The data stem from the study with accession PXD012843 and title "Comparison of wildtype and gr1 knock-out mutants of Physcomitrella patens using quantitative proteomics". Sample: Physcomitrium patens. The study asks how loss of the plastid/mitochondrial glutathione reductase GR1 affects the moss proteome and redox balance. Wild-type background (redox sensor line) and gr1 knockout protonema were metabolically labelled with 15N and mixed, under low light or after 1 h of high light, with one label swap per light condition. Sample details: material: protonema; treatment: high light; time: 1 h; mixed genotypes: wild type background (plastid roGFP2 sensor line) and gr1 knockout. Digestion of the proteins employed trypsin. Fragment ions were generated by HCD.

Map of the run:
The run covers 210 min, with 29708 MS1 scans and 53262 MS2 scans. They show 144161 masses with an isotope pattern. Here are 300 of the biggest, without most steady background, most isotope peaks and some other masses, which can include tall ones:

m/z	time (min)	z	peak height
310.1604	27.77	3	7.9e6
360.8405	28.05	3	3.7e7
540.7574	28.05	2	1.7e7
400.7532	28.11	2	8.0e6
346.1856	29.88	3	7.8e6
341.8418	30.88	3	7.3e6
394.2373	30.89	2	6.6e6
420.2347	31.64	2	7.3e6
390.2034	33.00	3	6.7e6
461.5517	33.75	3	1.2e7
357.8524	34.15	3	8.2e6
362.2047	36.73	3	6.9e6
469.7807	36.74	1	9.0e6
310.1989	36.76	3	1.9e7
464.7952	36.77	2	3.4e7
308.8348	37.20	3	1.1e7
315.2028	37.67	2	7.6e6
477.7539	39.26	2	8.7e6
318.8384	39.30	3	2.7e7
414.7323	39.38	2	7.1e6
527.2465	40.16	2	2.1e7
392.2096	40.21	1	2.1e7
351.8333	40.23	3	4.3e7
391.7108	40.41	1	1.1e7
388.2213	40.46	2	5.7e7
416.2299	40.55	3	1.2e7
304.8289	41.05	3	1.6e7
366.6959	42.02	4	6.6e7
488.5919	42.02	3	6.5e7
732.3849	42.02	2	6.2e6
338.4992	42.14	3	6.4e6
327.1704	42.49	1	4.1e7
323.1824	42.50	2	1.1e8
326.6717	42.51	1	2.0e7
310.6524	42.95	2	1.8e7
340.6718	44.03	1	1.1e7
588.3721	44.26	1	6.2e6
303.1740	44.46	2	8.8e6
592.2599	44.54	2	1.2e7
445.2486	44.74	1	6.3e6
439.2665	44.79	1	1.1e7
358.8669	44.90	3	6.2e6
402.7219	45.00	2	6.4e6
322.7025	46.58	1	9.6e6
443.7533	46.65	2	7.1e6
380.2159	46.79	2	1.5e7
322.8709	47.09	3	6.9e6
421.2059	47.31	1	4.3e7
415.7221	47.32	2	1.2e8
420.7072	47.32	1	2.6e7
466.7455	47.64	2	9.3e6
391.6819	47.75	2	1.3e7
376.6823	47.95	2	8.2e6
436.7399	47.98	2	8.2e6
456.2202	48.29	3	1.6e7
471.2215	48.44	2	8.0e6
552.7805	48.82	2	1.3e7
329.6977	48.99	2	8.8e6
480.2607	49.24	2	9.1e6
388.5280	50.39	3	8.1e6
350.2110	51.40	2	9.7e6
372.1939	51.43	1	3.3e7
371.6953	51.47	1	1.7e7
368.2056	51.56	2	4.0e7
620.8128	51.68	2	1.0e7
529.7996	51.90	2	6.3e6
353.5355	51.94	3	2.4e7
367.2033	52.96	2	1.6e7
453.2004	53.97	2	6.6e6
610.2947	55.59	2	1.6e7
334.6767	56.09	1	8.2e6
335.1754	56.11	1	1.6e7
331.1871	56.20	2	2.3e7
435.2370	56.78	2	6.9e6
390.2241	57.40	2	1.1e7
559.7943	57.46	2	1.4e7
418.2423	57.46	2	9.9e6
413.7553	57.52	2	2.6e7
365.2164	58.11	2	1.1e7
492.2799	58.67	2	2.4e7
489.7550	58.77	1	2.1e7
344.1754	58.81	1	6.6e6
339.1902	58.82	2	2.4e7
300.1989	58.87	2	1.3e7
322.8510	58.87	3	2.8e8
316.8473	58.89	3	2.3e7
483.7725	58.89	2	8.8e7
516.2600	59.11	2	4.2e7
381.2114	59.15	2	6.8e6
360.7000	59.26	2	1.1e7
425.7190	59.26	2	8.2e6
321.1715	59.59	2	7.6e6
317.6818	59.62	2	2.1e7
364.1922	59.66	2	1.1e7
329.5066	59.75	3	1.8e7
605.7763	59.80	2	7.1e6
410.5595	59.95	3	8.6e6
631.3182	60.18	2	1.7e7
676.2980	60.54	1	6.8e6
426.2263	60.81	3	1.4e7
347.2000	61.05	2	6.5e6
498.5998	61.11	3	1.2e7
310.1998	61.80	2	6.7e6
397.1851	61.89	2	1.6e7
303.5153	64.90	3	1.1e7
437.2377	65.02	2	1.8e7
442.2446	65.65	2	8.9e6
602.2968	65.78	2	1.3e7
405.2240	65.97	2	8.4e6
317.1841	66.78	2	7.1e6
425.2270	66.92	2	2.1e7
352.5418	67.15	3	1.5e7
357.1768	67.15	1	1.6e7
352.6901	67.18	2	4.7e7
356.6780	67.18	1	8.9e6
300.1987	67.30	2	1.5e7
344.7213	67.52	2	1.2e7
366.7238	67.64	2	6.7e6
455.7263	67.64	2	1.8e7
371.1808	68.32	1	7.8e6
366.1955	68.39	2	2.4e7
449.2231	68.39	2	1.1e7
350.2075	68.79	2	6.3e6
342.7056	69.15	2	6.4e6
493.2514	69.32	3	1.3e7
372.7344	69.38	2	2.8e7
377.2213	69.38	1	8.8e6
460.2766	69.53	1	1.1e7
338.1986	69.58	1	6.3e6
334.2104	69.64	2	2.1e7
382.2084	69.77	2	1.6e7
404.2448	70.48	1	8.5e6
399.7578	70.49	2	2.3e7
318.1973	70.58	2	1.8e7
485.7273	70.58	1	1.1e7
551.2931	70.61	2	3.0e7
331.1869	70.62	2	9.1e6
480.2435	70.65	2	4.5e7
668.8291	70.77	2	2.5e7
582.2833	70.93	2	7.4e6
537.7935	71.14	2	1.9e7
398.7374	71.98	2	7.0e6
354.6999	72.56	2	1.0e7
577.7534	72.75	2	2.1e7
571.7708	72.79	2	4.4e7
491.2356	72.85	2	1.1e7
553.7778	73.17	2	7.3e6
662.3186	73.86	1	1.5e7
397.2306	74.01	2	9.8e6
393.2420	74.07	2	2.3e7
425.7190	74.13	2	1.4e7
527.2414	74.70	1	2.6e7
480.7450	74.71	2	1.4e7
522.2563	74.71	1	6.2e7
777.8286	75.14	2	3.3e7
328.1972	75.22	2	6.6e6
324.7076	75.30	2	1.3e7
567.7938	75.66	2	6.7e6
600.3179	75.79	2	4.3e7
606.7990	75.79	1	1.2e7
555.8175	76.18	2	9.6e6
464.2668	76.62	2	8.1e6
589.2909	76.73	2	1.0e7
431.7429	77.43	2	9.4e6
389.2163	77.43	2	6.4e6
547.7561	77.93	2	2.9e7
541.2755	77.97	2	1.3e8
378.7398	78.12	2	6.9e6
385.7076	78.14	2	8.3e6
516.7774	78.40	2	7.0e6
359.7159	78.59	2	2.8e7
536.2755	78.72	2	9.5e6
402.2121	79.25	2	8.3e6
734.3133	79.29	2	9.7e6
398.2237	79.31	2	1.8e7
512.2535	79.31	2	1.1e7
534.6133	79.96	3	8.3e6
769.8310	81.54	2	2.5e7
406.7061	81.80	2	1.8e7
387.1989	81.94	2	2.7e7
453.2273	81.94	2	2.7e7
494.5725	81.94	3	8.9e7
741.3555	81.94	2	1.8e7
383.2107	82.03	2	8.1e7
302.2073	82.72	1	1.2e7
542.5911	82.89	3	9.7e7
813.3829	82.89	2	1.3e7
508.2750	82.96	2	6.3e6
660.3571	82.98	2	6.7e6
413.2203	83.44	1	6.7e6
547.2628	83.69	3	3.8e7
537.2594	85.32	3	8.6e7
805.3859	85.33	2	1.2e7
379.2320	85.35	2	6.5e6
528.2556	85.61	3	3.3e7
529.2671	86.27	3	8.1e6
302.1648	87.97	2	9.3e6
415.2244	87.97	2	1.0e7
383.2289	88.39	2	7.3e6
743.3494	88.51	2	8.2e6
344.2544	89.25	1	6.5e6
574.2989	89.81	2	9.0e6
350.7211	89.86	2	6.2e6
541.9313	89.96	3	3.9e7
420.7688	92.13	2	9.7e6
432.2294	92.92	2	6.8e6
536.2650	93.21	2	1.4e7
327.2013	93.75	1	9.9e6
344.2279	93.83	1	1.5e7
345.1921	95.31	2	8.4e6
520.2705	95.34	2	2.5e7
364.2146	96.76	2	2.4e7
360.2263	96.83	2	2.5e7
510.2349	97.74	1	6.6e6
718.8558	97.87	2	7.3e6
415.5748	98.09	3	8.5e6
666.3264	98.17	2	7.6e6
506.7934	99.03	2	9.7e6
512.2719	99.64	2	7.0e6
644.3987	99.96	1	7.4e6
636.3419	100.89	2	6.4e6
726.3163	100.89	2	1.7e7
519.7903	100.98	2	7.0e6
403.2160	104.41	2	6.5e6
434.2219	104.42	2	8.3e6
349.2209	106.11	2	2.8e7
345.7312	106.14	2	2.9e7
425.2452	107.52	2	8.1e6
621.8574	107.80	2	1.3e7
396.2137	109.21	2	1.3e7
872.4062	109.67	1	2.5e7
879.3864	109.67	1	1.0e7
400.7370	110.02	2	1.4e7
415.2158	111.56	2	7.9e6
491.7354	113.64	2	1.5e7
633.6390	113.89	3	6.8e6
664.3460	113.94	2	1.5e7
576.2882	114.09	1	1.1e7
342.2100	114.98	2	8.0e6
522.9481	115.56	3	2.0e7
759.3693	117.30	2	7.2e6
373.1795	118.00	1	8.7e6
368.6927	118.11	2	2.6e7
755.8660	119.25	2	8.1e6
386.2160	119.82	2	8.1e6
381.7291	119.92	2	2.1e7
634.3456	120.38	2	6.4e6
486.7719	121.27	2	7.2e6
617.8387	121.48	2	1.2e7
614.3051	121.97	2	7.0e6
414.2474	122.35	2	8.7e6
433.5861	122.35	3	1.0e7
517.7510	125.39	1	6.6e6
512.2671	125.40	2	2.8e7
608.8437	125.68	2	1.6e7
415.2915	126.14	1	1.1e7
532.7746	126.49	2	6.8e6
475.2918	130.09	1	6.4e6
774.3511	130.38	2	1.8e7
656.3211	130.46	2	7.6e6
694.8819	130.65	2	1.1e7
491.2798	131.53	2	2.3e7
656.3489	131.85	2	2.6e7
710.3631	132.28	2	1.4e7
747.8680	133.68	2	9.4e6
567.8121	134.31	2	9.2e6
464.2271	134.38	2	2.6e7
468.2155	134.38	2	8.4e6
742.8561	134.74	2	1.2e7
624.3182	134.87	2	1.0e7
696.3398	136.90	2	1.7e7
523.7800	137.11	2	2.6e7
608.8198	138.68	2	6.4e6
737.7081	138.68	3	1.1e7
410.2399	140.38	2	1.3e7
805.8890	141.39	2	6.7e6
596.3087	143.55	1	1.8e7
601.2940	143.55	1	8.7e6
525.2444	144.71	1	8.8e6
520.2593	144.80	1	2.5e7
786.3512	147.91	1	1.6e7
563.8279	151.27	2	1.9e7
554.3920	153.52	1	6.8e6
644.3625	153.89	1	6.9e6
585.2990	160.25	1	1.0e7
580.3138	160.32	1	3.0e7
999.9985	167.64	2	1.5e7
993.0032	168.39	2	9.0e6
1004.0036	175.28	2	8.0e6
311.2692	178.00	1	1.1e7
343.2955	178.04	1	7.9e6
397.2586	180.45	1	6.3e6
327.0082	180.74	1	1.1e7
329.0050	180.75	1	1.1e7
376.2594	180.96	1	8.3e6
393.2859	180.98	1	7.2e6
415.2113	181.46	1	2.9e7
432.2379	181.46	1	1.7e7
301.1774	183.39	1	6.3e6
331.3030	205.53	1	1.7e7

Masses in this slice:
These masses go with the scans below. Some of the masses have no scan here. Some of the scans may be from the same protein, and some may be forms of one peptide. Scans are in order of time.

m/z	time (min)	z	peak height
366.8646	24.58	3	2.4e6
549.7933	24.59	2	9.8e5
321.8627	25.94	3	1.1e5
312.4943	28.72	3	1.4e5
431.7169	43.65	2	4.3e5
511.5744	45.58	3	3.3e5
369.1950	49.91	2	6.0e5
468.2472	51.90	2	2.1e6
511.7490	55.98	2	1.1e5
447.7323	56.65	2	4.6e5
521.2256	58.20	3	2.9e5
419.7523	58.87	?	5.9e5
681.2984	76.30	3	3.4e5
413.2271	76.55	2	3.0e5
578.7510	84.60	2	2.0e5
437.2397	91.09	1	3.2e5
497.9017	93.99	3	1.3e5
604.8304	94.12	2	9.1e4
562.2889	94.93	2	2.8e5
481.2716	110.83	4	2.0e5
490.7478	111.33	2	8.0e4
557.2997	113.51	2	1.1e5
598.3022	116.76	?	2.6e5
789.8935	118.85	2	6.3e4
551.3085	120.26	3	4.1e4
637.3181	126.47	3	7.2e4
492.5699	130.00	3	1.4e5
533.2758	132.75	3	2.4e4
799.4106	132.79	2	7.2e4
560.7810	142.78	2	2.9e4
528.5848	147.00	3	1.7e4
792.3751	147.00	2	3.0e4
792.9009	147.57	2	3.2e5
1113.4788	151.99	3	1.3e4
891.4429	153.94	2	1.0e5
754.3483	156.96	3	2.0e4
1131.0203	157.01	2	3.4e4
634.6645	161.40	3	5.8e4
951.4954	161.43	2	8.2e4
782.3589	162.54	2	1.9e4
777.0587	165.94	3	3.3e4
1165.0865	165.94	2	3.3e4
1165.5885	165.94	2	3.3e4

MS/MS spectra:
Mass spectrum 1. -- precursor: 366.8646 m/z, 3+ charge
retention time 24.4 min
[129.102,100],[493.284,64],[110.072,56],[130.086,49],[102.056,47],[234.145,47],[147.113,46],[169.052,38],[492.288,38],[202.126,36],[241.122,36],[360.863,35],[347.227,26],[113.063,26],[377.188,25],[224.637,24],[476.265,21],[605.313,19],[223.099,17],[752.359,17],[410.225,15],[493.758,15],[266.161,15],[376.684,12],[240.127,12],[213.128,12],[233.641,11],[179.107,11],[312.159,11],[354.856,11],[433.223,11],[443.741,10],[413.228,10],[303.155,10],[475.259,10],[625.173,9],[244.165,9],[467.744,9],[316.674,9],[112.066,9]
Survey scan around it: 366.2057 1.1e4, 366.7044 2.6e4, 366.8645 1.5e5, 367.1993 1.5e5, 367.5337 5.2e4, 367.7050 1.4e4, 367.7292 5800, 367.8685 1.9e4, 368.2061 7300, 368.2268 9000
Top hit: HKVEEELSK - 0.99
Explained peaks:
m/z 147.113: y(1)
m/z 234.145: y(2)
m/z 347.227: y(3)
m/z 476.265: y(4)
m/z 605.313: y(5)
m/z 303.155: y(5)++
m/z 266.161: b(2)
m/z 312.159: b(5)++
m/z 752.359: b(6)
m/z 376.684: b(6)++
m/z 433.223: b(7)++
m/z 129.102: y(1)-H2O
m/z 130.086: y(1)-NH3
m/z 467.744: b(8)-H2O++
m/z 360.863: precursor-H2O+++
m/z 102.056: imm(E)
m/z 110.072: imm(H)

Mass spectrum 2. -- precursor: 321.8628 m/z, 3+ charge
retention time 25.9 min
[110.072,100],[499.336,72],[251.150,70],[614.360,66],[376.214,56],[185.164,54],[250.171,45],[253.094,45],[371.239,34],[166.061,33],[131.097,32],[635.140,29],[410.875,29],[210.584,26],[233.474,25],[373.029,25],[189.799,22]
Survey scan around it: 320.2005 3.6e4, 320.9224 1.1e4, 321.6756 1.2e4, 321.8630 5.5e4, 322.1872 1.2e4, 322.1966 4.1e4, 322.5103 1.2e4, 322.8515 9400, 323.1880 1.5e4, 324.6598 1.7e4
Top hit: VLHDPVRK - 0.90
Explained peaks:
m/z 499.336: y(4)
m/z 250.171: y(4)++
m/z 614.360: y(5)
m/z 376.214: y(6)++
m/z 185.164: a(2)
m/z 251.150: internal LH
m/z 253.094: internal HD
m/z 110.072: imm(H)

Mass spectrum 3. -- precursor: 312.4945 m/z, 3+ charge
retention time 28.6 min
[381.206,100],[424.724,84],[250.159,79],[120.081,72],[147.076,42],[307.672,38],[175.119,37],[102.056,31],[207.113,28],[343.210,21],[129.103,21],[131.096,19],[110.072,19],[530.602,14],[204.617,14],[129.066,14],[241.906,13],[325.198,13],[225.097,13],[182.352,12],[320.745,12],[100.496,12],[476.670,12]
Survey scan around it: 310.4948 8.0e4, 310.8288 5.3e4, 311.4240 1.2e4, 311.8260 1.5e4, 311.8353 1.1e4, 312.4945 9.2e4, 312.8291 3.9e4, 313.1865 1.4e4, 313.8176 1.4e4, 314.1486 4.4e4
Top hit: SSFDRPAR - 0.99
Explained peaks:
m/z 175.119: y(1)
m/z 343.210: y(3)
m/z 250.159: y(4)++
m/z 307.672: y(5)++
m/z 381.206: y(6)++
m/z 424.724: y(7)++
m/z 325.198: y(3)-H2O
m/z 147.076: a(2)
m/z 120.081: imm(F)

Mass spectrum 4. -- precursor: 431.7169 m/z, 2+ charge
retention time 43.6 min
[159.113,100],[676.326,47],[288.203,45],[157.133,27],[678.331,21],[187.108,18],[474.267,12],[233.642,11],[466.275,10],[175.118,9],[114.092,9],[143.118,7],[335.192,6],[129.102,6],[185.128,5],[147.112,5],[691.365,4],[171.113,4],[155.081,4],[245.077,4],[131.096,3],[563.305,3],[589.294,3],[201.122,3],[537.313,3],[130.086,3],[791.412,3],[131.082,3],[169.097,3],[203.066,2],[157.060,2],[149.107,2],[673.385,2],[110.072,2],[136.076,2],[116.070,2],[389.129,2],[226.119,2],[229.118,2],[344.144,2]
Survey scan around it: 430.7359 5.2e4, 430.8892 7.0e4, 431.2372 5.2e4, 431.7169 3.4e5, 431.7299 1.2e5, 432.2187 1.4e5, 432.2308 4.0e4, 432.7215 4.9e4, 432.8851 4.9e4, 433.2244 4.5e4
Top hit: SVSDADIR - 0.99
Explained peaks:
m/z 175.118: y(1)
m/z 288.203: y(2)
m/z 474.267: y(4)
m/z 589.294: y(5)
m/z 676.326: y(6)
m/z 187.108: b(2)
m/z 169.097: b(2)-H2O
m/z 159.113: a(2)
m/z 201.122: internal DI-CO
m/z 203.066: internal SD
m/z 229.118: internal DI
m/z 389.129: internal SDAD

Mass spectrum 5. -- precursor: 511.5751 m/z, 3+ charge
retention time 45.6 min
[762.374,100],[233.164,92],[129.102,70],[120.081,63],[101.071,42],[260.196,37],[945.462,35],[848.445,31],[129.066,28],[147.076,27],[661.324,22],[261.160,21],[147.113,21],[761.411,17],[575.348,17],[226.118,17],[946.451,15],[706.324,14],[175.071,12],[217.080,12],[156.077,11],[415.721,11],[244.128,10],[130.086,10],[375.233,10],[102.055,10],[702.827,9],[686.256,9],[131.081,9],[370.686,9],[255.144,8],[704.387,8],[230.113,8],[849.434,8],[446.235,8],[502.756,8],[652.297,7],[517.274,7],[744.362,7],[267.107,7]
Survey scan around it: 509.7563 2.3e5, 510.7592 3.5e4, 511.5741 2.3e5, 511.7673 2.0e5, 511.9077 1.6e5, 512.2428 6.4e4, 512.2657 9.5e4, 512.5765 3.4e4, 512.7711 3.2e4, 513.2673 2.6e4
Top hit: GATDDKPAASEDDIK - 0.90
Explained peaks:
m/z 147.113: y(1)
m/z 260.196: y(2)
m/z 706.324: y(6)
m/z 652.297: y(12)++
m/z 702.827: y(13)++
m/z 129.066: b(2)
m/z 230.113: b(3)
m/z 129.102: y(1)-H2O
m/z 130.086: y(1)-NH3
m/z 101.071: a(2)
m/z 102.055: imm(E)

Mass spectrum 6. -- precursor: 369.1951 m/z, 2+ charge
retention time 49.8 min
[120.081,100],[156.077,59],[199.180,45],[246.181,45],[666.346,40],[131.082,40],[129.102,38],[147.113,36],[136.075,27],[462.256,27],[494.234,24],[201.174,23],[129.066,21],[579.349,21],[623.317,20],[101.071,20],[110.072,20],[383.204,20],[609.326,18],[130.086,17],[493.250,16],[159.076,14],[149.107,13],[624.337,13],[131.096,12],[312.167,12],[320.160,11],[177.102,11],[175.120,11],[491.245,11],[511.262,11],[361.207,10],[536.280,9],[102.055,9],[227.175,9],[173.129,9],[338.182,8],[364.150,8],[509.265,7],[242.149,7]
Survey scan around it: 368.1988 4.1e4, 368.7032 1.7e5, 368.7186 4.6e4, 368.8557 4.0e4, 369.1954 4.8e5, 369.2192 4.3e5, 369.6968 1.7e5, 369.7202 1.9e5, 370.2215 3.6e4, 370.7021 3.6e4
Top hit: AGFTDVK - 0.99
Explained peaks:
m/z 147.113: y(1)
m/z 246.181: y(2)
m/z 361.207: y(3)
m/z 462.256: y(4)
m/z 609.326: y(5)
m/z 666.346: y(6)
m/z 129.066: b(2)
m/z 129.102: y(1)-H2O
m/z 130.086: y(1)-NH3
m/z 101.071: a(2)
m/z 364.150: internal FTD
m/z 120.081: imm(F)

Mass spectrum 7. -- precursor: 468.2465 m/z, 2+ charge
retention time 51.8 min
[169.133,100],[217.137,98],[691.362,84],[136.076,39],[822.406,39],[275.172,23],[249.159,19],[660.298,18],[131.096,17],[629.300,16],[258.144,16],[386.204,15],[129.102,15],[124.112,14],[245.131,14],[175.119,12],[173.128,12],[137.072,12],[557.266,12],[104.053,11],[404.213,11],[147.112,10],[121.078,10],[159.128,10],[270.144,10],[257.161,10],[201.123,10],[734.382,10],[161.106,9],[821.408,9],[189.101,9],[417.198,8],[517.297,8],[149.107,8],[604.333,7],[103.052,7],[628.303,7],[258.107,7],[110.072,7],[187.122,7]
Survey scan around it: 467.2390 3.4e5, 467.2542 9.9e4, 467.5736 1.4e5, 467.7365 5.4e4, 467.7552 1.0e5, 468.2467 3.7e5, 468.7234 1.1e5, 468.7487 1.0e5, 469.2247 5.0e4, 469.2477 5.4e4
Top hit: IMSSIEQK - 0.99
Explained peaks:
m/z 147.112: y(1)
m/z 275.172: y(2)
m/z 404.213: y(3)
m/z 517.297: y(4)
m/z 604.333: y(5)
m/z 691.362: y(6)
m/z 822.406: y(7)
m/z 245.131: b(2)
m/z 129.102: y(1)-H2O
m/z 257.161: y(2)-H2O
m/z 258.144: y(2)-NH3
m/z 386.204: y(3)-H2O
m/z 217.137: a(2)
m/z 173.128: internal SI-CO
m/z 201.123: internal SI
m/z 258.107: internal EQ
m/z 417.198: internal SSIE
m/z 104.053: imm(M)

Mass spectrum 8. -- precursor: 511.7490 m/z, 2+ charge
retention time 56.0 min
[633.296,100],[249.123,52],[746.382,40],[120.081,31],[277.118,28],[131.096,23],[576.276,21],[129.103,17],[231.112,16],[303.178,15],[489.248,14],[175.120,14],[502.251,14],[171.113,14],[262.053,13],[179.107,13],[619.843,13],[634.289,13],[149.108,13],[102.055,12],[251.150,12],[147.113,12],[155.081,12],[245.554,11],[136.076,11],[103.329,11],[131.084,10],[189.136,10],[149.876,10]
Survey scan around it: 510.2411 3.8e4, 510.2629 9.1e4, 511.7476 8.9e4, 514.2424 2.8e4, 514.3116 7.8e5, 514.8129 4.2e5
Top hit: EFIGSGEQR - 0.99
Explained peaks:
m/z 175.120: y(1)
m/z 303.178: y(2)
m/z 489.248: y(4)
m/z 576.276: y(5)
m/z 633.296: y(6)
m/z 746.382: y(7)
m/z 277.118: b(2)
m/z 102.055: a(1)
m/z 249.123: a(2)
m/z 171.113: internal IG
m/z 120.081: imm(F)

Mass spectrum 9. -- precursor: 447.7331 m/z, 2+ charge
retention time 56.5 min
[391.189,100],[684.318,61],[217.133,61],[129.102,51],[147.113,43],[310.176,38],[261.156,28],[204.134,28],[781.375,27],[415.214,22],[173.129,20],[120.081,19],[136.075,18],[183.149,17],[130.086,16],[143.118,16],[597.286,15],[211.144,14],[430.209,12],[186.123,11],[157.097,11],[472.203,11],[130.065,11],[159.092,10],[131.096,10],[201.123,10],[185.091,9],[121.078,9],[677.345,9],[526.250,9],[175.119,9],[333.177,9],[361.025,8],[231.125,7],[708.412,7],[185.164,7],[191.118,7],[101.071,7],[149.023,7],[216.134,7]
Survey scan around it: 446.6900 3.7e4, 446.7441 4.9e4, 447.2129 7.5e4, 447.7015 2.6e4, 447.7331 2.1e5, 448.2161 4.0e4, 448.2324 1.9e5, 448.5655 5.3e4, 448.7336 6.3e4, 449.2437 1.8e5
Top hit: LPSASEYK - 0.99
Explained peaks:
m/z 147.113: y(1)
m/z 310.176: y(2)
m/z 526.250: y(4)
m/z 597.286: y(5)
m/z 684.318: y(6)
m/z 781.375: y(7)
m/z 391.189: y(7)++
m/z 211.144: b(2)
m/z 129.102: y(1)-H2O
m/z 130.086: y(1)-NH3
m/z 183.149: a(2)
m/z 157.097: internal PS-CO
m/z 185.091: internal PS
m/z 472.203: internal PSASE
m/z 136.075: imm(Y)

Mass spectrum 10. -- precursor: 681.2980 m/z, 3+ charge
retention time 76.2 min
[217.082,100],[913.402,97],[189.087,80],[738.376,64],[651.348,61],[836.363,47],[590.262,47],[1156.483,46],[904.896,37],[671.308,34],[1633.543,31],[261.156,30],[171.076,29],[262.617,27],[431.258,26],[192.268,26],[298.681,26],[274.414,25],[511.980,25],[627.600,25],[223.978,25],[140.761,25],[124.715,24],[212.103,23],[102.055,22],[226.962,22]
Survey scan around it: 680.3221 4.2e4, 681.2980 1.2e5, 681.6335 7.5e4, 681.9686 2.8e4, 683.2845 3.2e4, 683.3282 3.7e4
Top hit: SEGPNSEGKGDDMSGYGLGGK - 0.90
Explained peaks:
m/z 261.156: y(3)
m/z 431.258: y(5)
m/z 651.348: y(7)
m/z 738.376: y(8)
m/z 1156.483: y(12)
m/z 671.308: y(14)++
m/z 836.363: y(17)++
m/z 590.262: y(18)+++
m/z 913.402: y(19)++
m/z 217.082: b(2)
m/z 904.896: y(19)-NH3++
m/z 189.087: a(2)
m/z 212.103: internal PN
m/z 102.055: imm(E)

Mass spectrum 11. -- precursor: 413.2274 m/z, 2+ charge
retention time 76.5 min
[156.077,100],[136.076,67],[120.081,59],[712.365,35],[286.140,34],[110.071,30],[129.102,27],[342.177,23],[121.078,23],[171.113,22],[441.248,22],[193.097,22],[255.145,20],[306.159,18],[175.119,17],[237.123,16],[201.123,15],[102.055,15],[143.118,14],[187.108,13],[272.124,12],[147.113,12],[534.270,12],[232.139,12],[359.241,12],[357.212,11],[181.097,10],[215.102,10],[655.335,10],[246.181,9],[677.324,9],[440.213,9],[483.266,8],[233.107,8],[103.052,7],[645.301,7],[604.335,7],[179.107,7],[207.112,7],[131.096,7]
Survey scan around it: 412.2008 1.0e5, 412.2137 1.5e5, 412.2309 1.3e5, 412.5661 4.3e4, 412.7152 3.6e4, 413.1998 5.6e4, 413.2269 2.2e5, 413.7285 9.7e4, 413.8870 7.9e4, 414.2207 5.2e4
Top hit: LGDVVSVH - 0.99
Explained peaks:
m/z 156.077: y(1)
m/z 255.145: y(2)
m/z 342.177: y(3)
m/z 441.248: y(4)
m/z 655.335: y(6)
m/z 712.365: y(7)
m/z 171.113: b(2)
m/z 286.140: b(3)
m/z 143.118: a(2)
m/z 272.124: internal GDV
m/z 110.071: imm(H)

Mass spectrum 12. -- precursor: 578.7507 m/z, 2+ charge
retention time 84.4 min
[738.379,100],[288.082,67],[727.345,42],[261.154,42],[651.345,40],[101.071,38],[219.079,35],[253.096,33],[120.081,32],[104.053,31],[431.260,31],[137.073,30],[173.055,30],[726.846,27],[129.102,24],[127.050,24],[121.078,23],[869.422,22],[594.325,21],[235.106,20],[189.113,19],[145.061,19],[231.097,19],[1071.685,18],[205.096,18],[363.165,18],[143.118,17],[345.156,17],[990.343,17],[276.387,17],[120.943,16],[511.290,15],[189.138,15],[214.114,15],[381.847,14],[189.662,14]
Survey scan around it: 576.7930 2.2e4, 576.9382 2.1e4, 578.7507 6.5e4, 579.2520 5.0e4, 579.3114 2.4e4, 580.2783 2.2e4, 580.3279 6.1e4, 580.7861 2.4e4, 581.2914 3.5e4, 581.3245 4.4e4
Relative to scan 10, this peptide measures about 885.39 Da lighter. The peaks in common include scan 10's y(3), y(5), y(7) and y(8).
Top hit: GDDMSGYGLGGK - 0.99
Explained peaks:
m/z 261.154: y(3)
m/z 431.260: y(5)
m/z 594.325: y(6)
m/z 651.345: y(7)
m/z 738.379: y(8)
m/z 869.422: y(9)
m/z 173.055: b(2)
m/z 288.082: b(3)
m/z 129.102: y(1)-H2O
m/z 145.061: a(2)
m/z 219.079: internal MS
m/z 104.053: imm(M)

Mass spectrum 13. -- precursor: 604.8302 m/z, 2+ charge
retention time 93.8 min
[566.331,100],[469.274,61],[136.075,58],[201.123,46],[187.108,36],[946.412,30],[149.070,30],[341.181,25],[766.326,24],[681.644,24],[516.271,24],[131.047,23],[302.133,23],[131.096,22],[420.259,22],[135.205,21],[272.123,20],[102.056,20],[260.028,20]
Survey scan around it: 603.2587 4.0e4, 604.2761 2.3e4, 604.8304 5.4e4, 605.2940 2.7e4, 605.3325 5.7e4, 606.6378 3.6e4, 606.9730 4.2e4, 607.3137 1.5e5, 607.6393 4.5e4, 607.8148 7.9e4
Top hit: VSDLDLPPPKQ - 0.90
Explained peaks:
m/z 469.274: y(4)
m/z 566.331: y(5)
m/z 187.108: b(2)
m/z 302.133: b(3)
m/z 420.259: internal PPPK

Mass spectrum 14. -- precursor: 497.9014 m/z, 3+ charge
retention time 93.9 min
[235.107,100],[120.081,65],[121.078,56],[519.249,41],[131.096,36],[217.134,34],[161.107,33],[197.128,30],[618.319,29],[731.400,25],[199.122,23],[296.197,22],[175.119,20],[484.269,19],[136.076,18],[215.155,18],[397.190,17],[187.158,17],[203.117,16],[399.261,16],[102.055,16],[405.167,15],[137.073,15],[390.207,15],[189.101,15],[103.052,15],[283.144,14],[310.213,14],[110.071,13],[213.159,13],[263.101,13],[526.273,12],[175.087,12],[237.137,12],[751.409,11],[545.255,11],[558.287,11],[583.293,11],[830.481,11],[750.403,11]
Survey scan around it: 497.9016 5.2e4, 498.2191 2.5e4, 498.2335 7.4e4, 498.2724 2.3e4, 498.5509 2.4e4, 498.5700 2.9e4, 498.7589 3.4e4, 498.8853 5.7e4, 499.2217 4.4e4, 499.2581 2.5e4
Top hit: DFDM(+15.99)HVIVETNR - 0.99
Explained peaks:
m/z 175.119: y(1)
m/z 390.207: y(3)
m/z 519.249: y(4)
m/z 618.319: y(5)
m/z 731.400: y(6)
m/z 830.481: y(7)
m/z 484.269: y(8)++
m/z 263.101: b(2)
m/z 235.107: a(2)
m/z 102.055: imm(E)
m/z 110.071: imm(H)
m/z 120.081: imm(F)

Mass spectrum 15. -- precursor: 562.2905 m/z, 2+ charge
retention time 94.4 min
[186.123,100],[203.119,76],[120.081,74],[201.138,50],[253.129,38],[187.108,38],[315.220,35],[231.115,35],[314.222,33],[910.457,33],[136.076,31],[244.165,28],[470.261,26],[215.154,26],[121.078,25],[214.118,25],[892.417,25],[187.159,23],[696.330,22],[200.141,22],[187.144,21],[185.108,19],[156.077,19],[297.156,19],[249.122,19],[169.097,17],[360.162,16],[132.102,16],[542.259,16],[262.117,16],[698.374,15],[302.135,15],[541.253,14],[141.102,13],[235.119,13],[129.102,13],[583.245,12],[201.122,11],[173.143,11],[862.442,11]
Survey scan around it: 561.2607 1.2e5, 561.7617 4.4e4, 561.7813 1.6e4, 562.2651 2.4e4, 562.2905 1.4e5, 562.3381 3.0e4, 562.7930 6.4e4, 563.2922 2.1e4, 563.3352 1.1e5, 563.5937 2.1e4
Top hit: NVTILDQSPH - 0.99
Explained peaks:
m/z 156.077: y(1)
m/z 253.129: y(2)
m/z 583.245: y(5)
m/z 696.330: y(6)
m/z 910.457: y(8)
m/z 214.118: b(2)
m/z 235.119: y(2)-H2O
m/z 297.156: b(3)-H2O
m/z 186.123: a(2)
m/z 470.261: internal ILDQ

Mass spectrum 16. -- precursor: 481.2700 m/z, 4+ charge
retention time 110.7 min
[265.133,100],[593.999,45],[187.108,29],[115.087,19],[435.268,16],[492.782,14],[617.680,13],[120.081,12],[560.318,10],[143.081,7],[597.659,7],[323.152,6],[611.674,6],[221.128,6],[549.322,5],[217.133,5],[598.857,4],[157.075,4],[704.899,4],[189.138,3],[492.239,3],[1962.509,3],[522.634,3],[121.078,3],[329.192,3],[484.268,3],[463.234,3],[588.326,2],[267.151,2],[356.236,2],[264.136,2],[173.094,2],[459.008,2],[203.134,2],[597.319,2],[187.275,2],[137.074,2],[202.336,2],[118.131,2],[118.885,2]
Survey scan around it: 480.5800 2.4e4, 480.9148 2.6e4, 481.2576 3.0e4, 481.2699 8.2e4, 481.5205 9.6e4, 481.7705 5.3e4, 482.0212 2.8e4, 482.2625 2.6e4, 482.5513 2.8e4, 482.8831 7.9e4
Top hit: GATNRPDIIDSALLRPGR - 0.90
Explained peaks:
m/z 329.192: y(3)
m/z 356.236: y(6)++
m/z 435.268: y(8)++
m/z 492.782: y(9)++
m/z 549.322: y(10)++
m/z 484.268: y(9)-NH3++

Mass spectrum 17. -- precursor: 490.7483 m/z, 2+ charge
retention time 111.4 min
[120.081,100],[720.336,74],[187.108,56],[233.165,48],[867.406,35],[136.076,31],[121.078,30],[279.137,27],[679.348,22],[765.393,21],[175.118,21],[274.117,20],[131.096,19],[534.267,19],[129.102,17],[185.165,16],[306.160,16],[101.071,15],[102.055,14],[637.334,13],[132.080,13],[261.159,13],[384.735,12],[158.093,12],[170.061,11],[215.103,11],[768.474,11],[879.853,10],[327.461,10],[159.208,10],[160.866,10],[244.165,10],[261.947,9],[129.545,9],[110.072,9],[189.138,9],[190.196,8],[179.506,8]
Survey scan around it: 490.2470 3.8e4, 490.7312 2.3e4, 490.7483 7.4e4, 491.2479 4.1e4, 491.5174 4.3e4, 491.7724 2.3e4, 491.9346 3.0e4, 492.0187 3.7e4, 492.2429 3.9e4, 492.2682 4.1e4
Top hit: LFGEVEMR - 0.98
Explained peaks:
m/z 175.118: y(1)
m/z 306.160: y(2)
m/z 534.267: y(4)
m/z 720.336: y(6)
m/z 867.406: y(7)
m/z 261.159: b(2)
m/z 158.093: y(1)-NH3
m/z 233.165: a(2)
m/z 102.055: imm(E)
m/z 120.081: imm(F)

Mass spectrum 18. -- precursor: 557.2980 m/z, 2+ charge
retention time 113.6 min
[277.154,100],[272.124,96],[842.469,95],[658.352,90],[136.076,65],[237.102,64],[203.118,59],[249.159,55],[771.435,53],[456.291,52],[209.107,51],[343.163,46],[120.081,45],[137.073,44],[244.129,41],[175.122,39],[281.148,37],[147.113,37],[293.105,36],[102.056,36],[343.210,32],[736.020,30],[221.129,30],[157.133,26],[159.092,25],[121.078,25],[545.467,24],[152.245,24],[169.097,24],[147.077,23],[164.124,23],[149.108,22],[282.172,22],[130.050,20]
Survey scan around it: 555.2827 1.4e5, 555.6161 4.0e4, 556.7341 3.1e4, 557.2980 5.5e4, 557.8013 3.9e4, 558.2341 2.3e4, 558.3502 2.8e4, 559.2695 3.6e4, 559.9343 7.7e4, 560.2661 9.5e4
Top hit: DGVAISDLPAR - 0.99
Explained peaks:
m/z 175.122: y(1)
m/z 343.210: y(3)
m/z 456.291: y(4)
m/z 658.352: y(6)
m/z 771.435: y(7)
m/z 842.469: y(8)
m/z 272.124: b(3)
m/z 343.163: b(4)
m/z 277.154: y(5)-H2O++
m/z 244.129: a(3)
m/z 169.097: internal PA

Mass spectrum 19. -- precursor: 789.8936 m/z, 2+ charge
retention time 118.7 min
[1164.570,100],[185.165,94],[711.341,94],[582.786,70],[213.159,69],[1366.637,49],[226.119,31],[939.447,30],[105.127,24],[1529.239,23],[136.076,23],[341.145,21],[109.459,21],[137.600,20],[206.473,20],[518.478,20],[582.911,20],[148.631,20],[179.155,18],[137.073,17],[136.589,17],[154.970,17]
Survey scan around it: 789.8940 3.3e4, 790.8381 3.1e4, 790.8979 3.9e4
Top hit: IVSDPQDIGFSTGSR - 0.90
Explained peaks:
m/z 711.341: y(7)
m/z 939.447: y(9)
m/z 1164.570: y(11)
m/z 582.786: y(11)++
m/z 1366.637: y(13)
m/z 213.159: b(2)
m/z 185.165: a(2)
m/z 226.119: internal PQ
m/z 341.145: internal DPQ

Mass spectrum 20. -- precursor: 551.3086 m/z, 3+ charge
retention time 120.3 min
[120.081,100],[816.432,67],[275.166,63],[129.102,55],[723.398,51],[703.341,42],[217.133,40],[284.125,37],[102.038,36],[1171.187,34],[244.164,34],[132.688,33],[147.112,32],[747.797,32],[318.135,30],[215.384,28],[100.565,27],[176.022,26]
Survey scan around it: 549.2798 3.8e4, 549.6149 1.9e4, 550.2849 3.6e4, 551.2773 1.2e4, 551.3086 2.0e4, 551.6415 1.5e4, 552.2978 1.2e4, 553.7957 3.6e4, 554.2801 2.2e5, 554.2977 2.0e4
Top hit: KMVNTELLPADPVPK - 0.90
Explained peaks:
m/z 147.112: y(1)
m/z 244.164: y(2)
m/z 723.398: y(7)
m/z 703.341: b(6)
m/z 816.432: b(7)
m/z 129.102: y(1)-H2O
m/z 284.125: internal PAD

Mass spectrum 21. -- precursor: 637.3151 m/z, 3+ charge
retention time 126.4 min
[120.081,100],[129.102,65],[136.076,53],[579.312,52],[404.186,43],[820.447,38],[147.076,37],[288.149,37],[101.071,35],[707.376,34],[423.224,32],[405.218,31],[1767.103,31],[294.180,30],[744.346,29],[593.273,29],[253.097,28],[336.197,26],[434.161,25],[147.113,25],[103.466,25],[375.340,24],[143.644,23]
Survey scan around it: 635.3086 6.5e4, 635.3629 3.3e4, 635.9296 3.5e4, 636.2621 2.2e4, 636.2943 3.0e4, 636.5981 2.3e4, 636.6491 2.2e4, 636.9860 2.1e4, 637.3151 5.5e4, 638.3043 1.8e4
Top hit: YVHIC(+57.02)ANETIQGVEFK at M+2 - 0.50; else YVHIC(+57.02)AN(+0.98)ETIQGVEFK at M+1 - 0.35
Explained peaks for the leading candidate:
m/z 147.113: y(1)
m/z 294.180: y(2)
m/z 423.224: y(3)
m/z 579.312: y(5)
m/z 707.376: y(6)
m/z 820.447: y(7)
m/z 744.346: b(6)
m/z 129.102: y(1)-H2O
m/z 405.218: y(3)-H2O
m/z 101.071: imm(Q)
m/z 120.081: imm(F)
m/z 136.076: imm(Y)

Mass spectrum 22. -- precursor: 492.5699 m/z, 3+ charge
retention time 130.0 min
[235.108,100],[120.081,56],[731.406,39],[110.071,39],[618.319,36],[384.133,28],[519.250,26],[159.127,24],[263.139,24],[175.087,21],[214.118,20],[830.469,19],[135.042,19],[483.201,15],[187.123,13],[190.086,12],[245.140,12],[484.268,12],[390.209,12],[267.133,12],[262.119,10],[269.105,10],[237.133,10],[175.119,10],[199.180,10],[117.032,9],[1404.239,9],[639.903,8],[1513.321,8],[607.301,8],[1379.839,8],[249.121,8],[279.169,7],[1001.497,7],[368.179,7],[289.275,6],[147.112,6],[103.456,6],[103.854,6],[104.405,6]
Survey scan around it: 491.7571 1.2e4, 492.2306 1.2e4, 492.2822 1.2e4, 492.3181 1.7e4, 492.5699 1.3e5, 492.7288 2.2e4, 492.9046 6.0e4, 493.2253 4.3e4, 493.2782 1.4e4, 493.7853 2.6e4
Relative to scan 14, this peptide measures about 15.99 Da lighter. Recurring here: that scan's y(1), y(3), y(4), y(5), y(6), y(7) and y(8)++.
Top hit: DFDMHVIVETNR - 0.99
Explained peaks:
m/z 175.119: y(1)
m/z 390.209: y(3)
m/z 519.250: y(4)
m/z 618.319: y(5)
m/z 731.406: y(6)
m/z 830.469: y(7)
m/z 484.268: y(8)++
m/z 607.301: y(10)++
m/z 235.108: a(2)
m/z 237.133: internal HV
m/z 269.105: internal MH
m/z 384.133: internal DMH
m/z 483.201: internal DMHV
m/z 110.071: imm(H)
m/z 120.081: imm(F)

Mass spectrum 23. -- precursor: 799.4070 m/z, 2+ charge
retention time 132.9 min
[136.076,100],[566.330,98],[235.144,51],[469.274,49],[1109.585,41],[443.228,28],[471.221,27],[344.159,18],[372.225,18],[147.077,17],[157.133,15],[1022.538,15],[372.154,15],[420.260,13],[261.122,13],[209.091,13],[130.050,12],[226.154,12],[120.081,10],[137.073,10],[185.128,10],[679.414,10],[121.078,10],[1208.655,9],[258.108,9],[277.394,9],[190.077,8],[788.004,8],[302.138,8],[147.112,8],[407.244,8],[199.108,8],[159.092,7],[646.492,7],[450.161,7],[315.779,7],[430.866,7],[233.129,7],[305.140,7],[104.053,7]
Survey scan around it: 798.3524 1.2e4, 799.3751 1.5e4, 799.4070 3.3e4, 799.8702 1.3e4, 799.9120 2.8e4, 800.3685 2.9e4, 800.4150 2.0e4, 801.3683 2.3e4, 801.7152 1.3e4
Top hit: EPYVSDLDLPPPKQ - 0.99
Explained peaks:
m/z 147.077: y(1)
m/z 372.225: y(3)
m/z 469.274: y(4)
m/z 566.330: y(5)
m/z 679.414: y(6)
m/z 1109.585: y(10)
m/z 1208.655: y(11)
m/z 130.050: y(1)-NH3
m/z 209.091: b(2)-H2O
m/z 372.154: b(3)-H2O
m/z 471.221: b(4)-H2O
m/z 199.108: a(2)
m/z 226.154: internal PK
m/z 233.129: internal PY-CO
m/z 261.122: internal PY
m/z 302.138: internal VSD
m/z 420.260: internal PPPK
m/z 136.076: imm(Y)

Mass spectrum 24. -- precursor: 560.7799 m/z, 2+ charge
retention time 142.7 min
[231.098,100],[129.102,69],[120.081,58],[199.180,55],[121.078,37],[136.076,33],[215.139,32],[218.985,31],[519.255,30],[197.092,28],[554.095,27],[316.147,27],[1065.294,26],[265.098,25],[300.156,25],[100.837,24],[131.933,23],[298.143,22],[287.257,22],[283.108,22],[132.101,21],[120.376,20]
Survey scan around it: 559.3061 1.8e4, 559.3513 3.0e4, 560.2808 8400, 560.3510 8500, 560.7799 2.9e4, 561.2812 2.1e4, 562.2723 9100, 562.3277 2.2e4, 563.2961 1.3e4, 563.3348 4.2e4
Top hit: none found

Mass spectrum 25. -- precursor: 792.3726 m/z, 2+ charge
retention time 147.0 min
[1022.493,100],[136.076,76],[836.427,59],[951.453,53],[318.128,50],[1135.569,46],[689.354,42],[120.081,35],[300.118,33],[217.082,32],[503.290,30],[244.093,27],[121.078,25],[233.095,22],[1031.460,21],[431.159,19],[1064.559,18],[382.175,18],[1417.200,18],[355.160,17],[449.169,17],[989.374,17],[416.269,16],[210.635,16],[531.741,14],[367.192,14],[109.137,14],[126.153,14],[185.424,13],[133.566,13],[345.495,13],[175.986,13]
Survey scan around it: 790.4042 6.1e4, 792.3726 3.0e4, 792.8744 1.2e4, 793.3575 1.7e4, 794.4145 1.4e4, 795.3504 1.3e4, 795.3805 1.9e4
Top hit: TDTMIADFGESAIGR - 0.99
Explained peaks:
m/z 416.269: y(4)
m/z 503.290: y(5)
m/z 689.354: y(7)
m/z 836.427: y(8)
m/z 951.453: y(9)
m/z 1022.493: y(10)
m/z 1135.569: y(11)
m/z 217.082: b(2)
m/z 318.128: b(3)
m/z 449.169: b(4)
m/z 300.118: b(3)-H2O
m/z 431.159: b(4)-H2O
m/z 233.095: internal TM
m/z 120.081: imm(F)

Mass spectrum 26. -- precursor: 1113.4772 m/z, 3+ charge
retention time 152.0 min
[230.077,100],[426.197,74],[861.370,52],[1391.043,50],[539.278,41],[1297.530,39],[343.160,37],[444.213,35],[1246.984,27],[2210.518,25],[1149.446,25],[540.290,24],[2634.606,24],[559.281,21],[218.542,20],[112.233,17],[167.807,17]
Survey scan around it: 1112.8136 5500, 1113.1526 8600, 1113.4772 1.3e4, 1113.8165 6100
Top hit: DNLTLWTSDLQDEGGDDQGKGDDMRPEEAE at M+2 - 0.60; else something unlisted - 0.40
Explained peaks:
m/z 861.370: y(7)
m/z 1246.984: y(23)++
m/z 1297.530: y(24)++
m/z 230.077: b(2)
m/z 343.160: b(3)
m/z 444.213: b(4)
m/z 426.197: b(4)-H2O
m/z 539.278: b(5)-H2O

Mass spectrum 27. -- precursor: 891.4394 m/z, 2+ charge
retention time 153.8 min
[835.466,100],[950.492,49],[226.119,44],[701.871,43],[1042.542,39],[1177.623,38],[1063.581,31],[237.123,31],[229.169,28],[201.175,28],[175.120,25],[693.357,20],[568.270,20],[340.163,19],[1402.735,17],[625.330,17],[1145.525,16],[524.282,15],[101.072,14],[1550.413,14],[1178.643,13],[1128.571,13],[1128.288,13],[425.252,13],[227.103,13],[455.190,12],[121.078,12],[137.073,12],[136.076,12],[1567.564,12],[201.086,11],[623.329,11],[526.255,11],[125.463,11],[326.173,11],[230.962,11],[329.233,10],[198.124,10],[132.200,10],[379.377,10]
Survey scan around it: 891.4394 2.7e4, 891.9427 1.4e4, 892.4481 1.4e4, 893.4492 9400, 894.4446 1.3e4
Top hit: TYDPQNIDPLTTFTR - 0.99
Explained peaks:
m/z 175.120: y(1)
m/z 524.282: y(4)
m/z 625.330: y(5)
m/z 835.466: y(7)
m/z 950.492: y(8)
m/z 1063.581: y(9)
m/z 1177.623: y(10)
m/z 1402.735: y(12)
m/z 701.871: y(12)++
m/z 693.357: y(12)-NH3++
m/z 237.123: a(2)
m/z 198.124: internal PQ-CO
m/z 226.119: internal PQ
m/z 326.173: internal IDP
m/z 340.163: internal PQN
m/z 455.190: internal DPQN
m/z 568.270: internal PQNID
m/z 101.072: imm(Q)
m/z 136.076: imm(Y)

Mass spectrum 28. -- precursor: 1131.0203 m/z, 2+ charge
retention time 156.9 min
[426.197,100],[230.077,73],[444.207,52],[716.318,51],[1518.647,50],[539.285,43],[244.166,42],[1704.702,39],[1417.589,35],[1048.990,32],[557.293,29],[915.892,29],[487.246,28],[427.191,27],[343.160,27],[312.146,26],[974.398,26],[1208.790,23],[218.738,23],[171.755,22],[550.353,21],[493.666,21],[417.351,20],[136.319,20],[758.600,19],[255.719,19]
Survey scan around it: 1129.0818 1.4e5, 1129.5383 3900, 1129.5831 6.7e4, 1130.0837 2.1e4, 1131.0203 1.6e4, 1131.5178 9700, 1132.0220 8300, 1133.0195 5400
Top hit: DNLTLWTSDLQEEGGDDQPK - 0.99
Explained peaks:
m/z 244.166: y(2)
m/z 487.246: y(4)
m/z 716.318: y(7)
m/z 974.398: y(9)
m/z 1417.589: y(13)
m/z 1518.647: y(14)
m/z 1704.702: y(15)
m/z 230.077: b(2)
m/z 343.160: b(3)
m/z 444.207: b(4)
m/z 557.293: b(5)
m/z 426.197: b(4)-H2O
m/z 539.285: b(5)-H2O

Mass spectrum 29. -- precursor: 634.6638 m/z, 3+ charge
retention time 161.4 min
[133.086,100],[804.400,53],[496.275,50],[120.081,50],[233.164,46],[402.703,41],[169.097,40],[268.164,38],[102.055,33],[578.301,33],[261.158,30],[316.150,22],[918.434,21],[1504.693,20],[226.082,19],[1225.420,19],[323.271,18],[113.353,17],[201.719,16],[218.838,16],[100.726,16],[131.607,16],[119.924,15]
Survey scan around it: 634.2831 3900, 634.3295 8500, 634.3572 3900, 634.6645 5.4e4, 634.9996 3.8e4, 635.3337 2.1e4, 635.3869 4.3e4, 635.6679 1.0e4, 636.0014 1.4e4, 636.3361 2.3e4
Top hit: IFPAVLDVENPEFQQR - 0.90
Explained peaks:
m/z 578.301: y(4)
m/z 804.400: y(6)
m/z 402.703: y(6)++
m/z 918.434: y(7)
m/z 261.158: b(2)
m/z 233.164: a(2)
m/z 268.164: internal PAV
m/z 496.275: internal PAVLD
m/z 102.055: imm(E)
m/z 120.081: imm(F)

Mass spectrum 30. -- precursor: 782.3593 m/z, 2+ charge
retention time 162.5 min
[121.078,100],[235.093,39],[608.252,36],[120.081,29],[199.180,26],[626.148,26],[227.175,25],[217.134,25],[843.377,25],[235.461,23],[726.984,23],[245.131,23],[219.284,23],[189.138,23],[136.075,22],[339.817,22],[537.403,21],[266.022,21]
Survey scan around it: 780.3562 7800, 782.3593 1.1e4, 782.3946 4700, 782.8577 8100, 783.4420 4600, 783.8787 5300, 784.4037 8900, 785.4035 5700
Top hit: IIEGDAEDLPFETD - 0.90
Explained peaks:
m/z 235.093: y(2)
m/z 608.252: y(5)
m/z 227.175: b(2)
m/z 843.377: b(8)
m/z 199.180: a(2)
m/z 120.081: imm(F)

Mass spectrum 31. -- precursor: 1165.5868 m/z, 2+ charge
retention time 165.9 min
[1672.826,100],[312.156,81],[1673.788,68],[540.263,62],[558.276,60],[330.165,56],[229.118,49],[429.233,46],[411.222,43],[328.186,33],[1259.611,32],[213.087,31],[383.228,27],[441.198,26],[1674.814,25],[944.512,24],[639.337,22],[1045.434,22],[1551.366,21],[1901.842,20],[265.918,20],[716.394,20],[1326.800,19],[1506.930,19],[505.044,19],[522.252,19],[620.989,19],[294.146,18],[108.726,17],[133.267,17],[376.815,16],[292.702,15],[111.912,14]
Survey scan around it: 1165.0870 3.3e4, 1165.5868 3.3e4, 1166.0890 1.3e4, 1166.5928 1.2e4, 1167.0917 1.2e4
Top hit: ETVVEVPNTTWEDIGGLENVK at M+1 - 0.90
Explained peaks:
m/z 716.394: y(7)
m/z 944.512: y(9)
m/z 1259.611: y(11)
m/z 1672.826: y(15)
m/z 330.165: b(3)
m/z 429.233: b(4)
m/z 558.276: b(5)
m/z 213.087: b(2)-H2O
m/z 312.156: b(3)-H2O
m/z 411.222: b(4)-H2O
m/z 540.263: b(5)-H2O
m/z 639.337: b(6)-H2O
m/z 229.118: internal VE
m/z 328.186: internal VVE

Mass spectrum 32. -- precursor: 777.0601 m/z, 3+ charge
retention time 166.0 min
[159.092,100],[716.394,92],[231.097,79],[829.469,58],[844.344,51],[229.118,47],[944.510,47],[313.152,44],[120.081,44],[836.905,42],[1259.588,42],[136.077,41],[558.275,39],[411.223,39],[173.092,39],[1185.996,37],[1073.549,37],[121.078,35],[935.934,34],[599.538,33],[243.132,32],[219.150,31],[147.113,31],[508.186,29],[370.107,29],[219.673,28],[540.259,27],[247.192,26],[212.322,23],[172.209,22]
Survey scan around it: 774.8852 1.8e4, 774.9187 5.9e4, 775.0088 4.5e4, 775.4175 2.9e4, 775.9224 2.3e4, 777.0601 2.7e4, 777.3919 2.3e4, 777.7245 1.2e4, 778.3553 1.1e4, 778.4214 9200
Top hit: ETVVEVPNTTWEDIGGLENVK - 0.90
Explained peaks:
m/z 147.113: y(1)
m/z 716.394: y(7)
m/z 829.469: y(8)
m/z 944.510: y(9)
m/z 1073.549: y(10)
m/z 836.905: y(15)++
m/z 231.097: b(2)
m/z 558.275: b(5)
m/z 411.223: b(4)-H2O
m/z 540.259: b(5)-H2O
m/z 229.118: internal VE
m/z 243.132: internal LE
m/z 313.152: internal PNT
m/z 159.092: imm(W)

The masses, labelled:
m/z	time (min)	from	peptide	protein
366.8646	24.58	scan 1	HKVEEELSK	14-3-3 domain-containing protein (A0A7I4EYS6)
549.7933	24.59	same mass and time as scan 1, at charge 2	HKVEEELSK	14-3-3 domain-containing protein (A0A7I4EYS6)
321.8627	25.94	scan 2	VLHDPVRK	Alkaline/neutral invertase (A0A2K1KMZ7)
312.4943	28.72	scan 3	SSFDRPAR	Hyaluronan/mRNA-binding protein domain-containing protein (A0A2K1L732)
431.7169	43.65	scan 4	SVSDADIR	Uncharacterized protein (A9TRB0)
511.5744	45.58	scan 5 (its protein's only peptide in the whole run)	GATDDKPAASEDDIK	SKP1-like protein (A0A2K1IUG6) (rests on one peptide)
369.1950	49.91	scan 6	AGFTDVK	MPBQ/MBSQ family SAM-binding methyltransferase profile domain-containing protein (A0A2K1KNK6)
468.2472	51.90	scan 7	IMSSIEQK	14-3-3 domain-containing protein (A0A7I4EYS6)
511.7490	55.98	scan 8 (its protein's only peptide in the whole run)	EFIGSGEQR	LysM domain-containing protein (A0A2K1J9Q5) (rests on one peptide)
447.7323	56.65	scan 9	LPSASEYK	phosphoserine transaminase (A0A2K1K3B7)
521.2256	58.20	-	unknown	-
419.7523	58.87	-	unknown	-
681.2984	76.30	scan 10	SEGPNSEGKGDDMSGYGLGGK	LHC-related protein (A0A7I4A6J8)
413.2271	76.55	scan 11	LGDVVSVH	Uncharacterized protein (A9TRB0)
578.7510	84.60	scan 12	GDDMSGYGLGGK	LHC-related protein (A0A7I4A6J8)
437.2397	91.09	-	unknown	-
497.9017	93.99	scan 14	DFDM(+15.99)HVIVETNR	magnesium-protoporphyrin IX monomethyl ester (oxidative) cyclase (A0A2K1JTW3)
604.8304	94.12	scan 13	VSDLDLPPPKQ	LHC-related protein (A0A7I4A6J8)
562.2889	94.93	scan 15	NVTILDQSPH	MPBQ/MBSQ family SAM-binding methyltransferase profile domain-containing protein (A0A2K1KNK6)
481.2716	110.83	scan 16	GATNRPDIIDSALLRPGR	Uncharacterized protein (A9TRB0)
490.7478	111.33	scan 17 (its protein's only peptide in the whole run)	LFGEVEMR	phenylalanine--tRNA ligase (A0A2K1KJW6) (rests on one peptide)
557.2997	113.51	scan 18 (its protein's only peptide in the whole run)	DGVAISDLPAR	P-type Ca(2+) transporter (A9SHQ4) (rests on one peptide)
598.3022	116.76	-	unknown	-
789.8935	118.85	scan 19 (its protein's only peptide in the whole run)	IVSDPQDIGFSTGSR	AB hydrolase-1 domain-containing protein (A0A2K1K5Z9) (rests on one peptide)
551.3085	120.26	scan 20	KMVNTELLPADPVPK	Plastidal glycolate/glycerate translocator 1, chloroplastic (A0A2K1L8E5)
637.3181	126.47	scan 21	YVHIC(+57.02)ANETIQGVEFK at M+2 (uncertain)	phosphoserine transaminase (A0A2K1K3B7)
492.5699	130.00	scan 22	DFDMHVIVETNR	magnesium-protoporphyrin IX monomethyl ester (oxidative) cyclase (A0A2K1JTW3)
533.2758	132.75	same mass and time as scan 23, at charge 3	EPYVSDLDLPPPKQ	LHC-related protein (A0A7I4A6J8)
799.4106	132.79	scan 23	EPYVSDLDLPPPKQ	LHC-related protein (A0A7I4A6J8)
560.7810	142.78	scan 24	unknown	-
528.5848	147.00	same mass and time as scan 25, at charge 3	TDTMIADFGESAIGR	Alkaline/neutral invertase (A0A2K1KMZ7)
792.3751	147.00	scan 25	TDTMIADFGESAIGR	Alkaline/neutral invertase (A0A2K1KMZ7)
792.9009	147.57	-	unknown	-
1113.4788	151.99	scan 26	DNLTLWTSDLQDEGGDDQGKGDDMRPEEAE at M+2 (uncertain)	a variant or close relative of 14-3-3 domain-containing protein (A0A7I4EYS6), if the peptide is right
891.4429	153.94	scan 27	TYDPQNIDPLTTFTR	a variant or close relative of LHC-related protein (A0A7I4A6J8)
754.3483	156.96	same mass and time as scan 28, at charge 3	DNLTLWTSDLQEEGGDDQPK	14-3-3 domain-containing protein (A0A7I4EYS6)
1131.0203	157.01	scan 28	DNLTLWTSDLQEEGGDDQPK	14-3-3 domain-containing protein (A0A7I4EYS6)
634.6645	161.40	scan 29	IFPAVLDVENPEFQQR	magnesium-protoporphyrin IX monomethyl ester (oxidative) cyclase (A0A2K1JTW3)
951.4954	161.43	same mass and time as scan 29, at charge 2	IFPAVLDVENPEFQQR	magnesium-protoporphyrin IX monomethyl ester (oxidative) cyclase (A0A2K1JTW3)
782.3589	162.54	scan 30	IIEGDAEDLPFETD	MPBQ/MBSQ family SAM-binding methyltransferase profile domain-containing protein (A0A2K1KNK6)
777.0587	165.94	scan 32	ETVVEVPNTTWEDIGGLENVK	Uncharacterized protein (A9TRB0)
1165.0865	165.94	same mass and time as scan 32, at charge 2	ETVVEVPNTTWEDIGGLENVK	Uncharacterized protein (A9TRB0)
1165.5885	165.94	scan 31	ETVVEVPNTTWEDIGGLENVK at M+1	Uncharacterized protein (A9TRB0)

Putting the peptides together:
- Scans 1, 7 and 28: 3 peptides of 14-3-3 domain-containing protein (LOC112287935, A0A7I4EYS6). These scans cover residues 65-72, 90-98 and 229-248 of its 262 residues. Scan 26 may belong here too.
- Scans 2 and 25: 2 peptides of Alkaline/neutral invertase (LOC112281286, A0A2K1KMZ7). These scans cover residues 204-226 of its 577 residues.
- Scans 4, 11, 16, 31 and 32: 4 peptides of Uncharacterized protein (LOC112279895, A9TRB0). These scans cover residues 107-114, 476-496, 631-648 and 756-763 of its 815 residues.
- Scans 6, 15 and 30: 3 peptides of MPBQ/MBSQ family SAM-binding methyltransferase profile domain-containing protein (LOC112281506, A0A2K1KNK6). These scans cover residues 167-176, 192-205 and 275-281 of its 368 residues.
- Scans 9 and 21: 2 peptides of phosphoserine transaminase (LOC112286763, A0A2K1K3B7). These scans cover residues 208-215 and 222-237 of its 440 residues.
- Scans 10, 12, 13, 23 and 27: 5 peptides of LHC-related protein (LOC112288898, A0A7I4A6J8) or of its close relatives.
- Scans 14, 22 and 29: 2 peptides of magnesium-protoporphyrin IX monomethyl ester (oxidative) cyclase (LOC112288601, A0A2K1JTW3). These scans cover residues 328-339 and 344-359 of its 423 residues.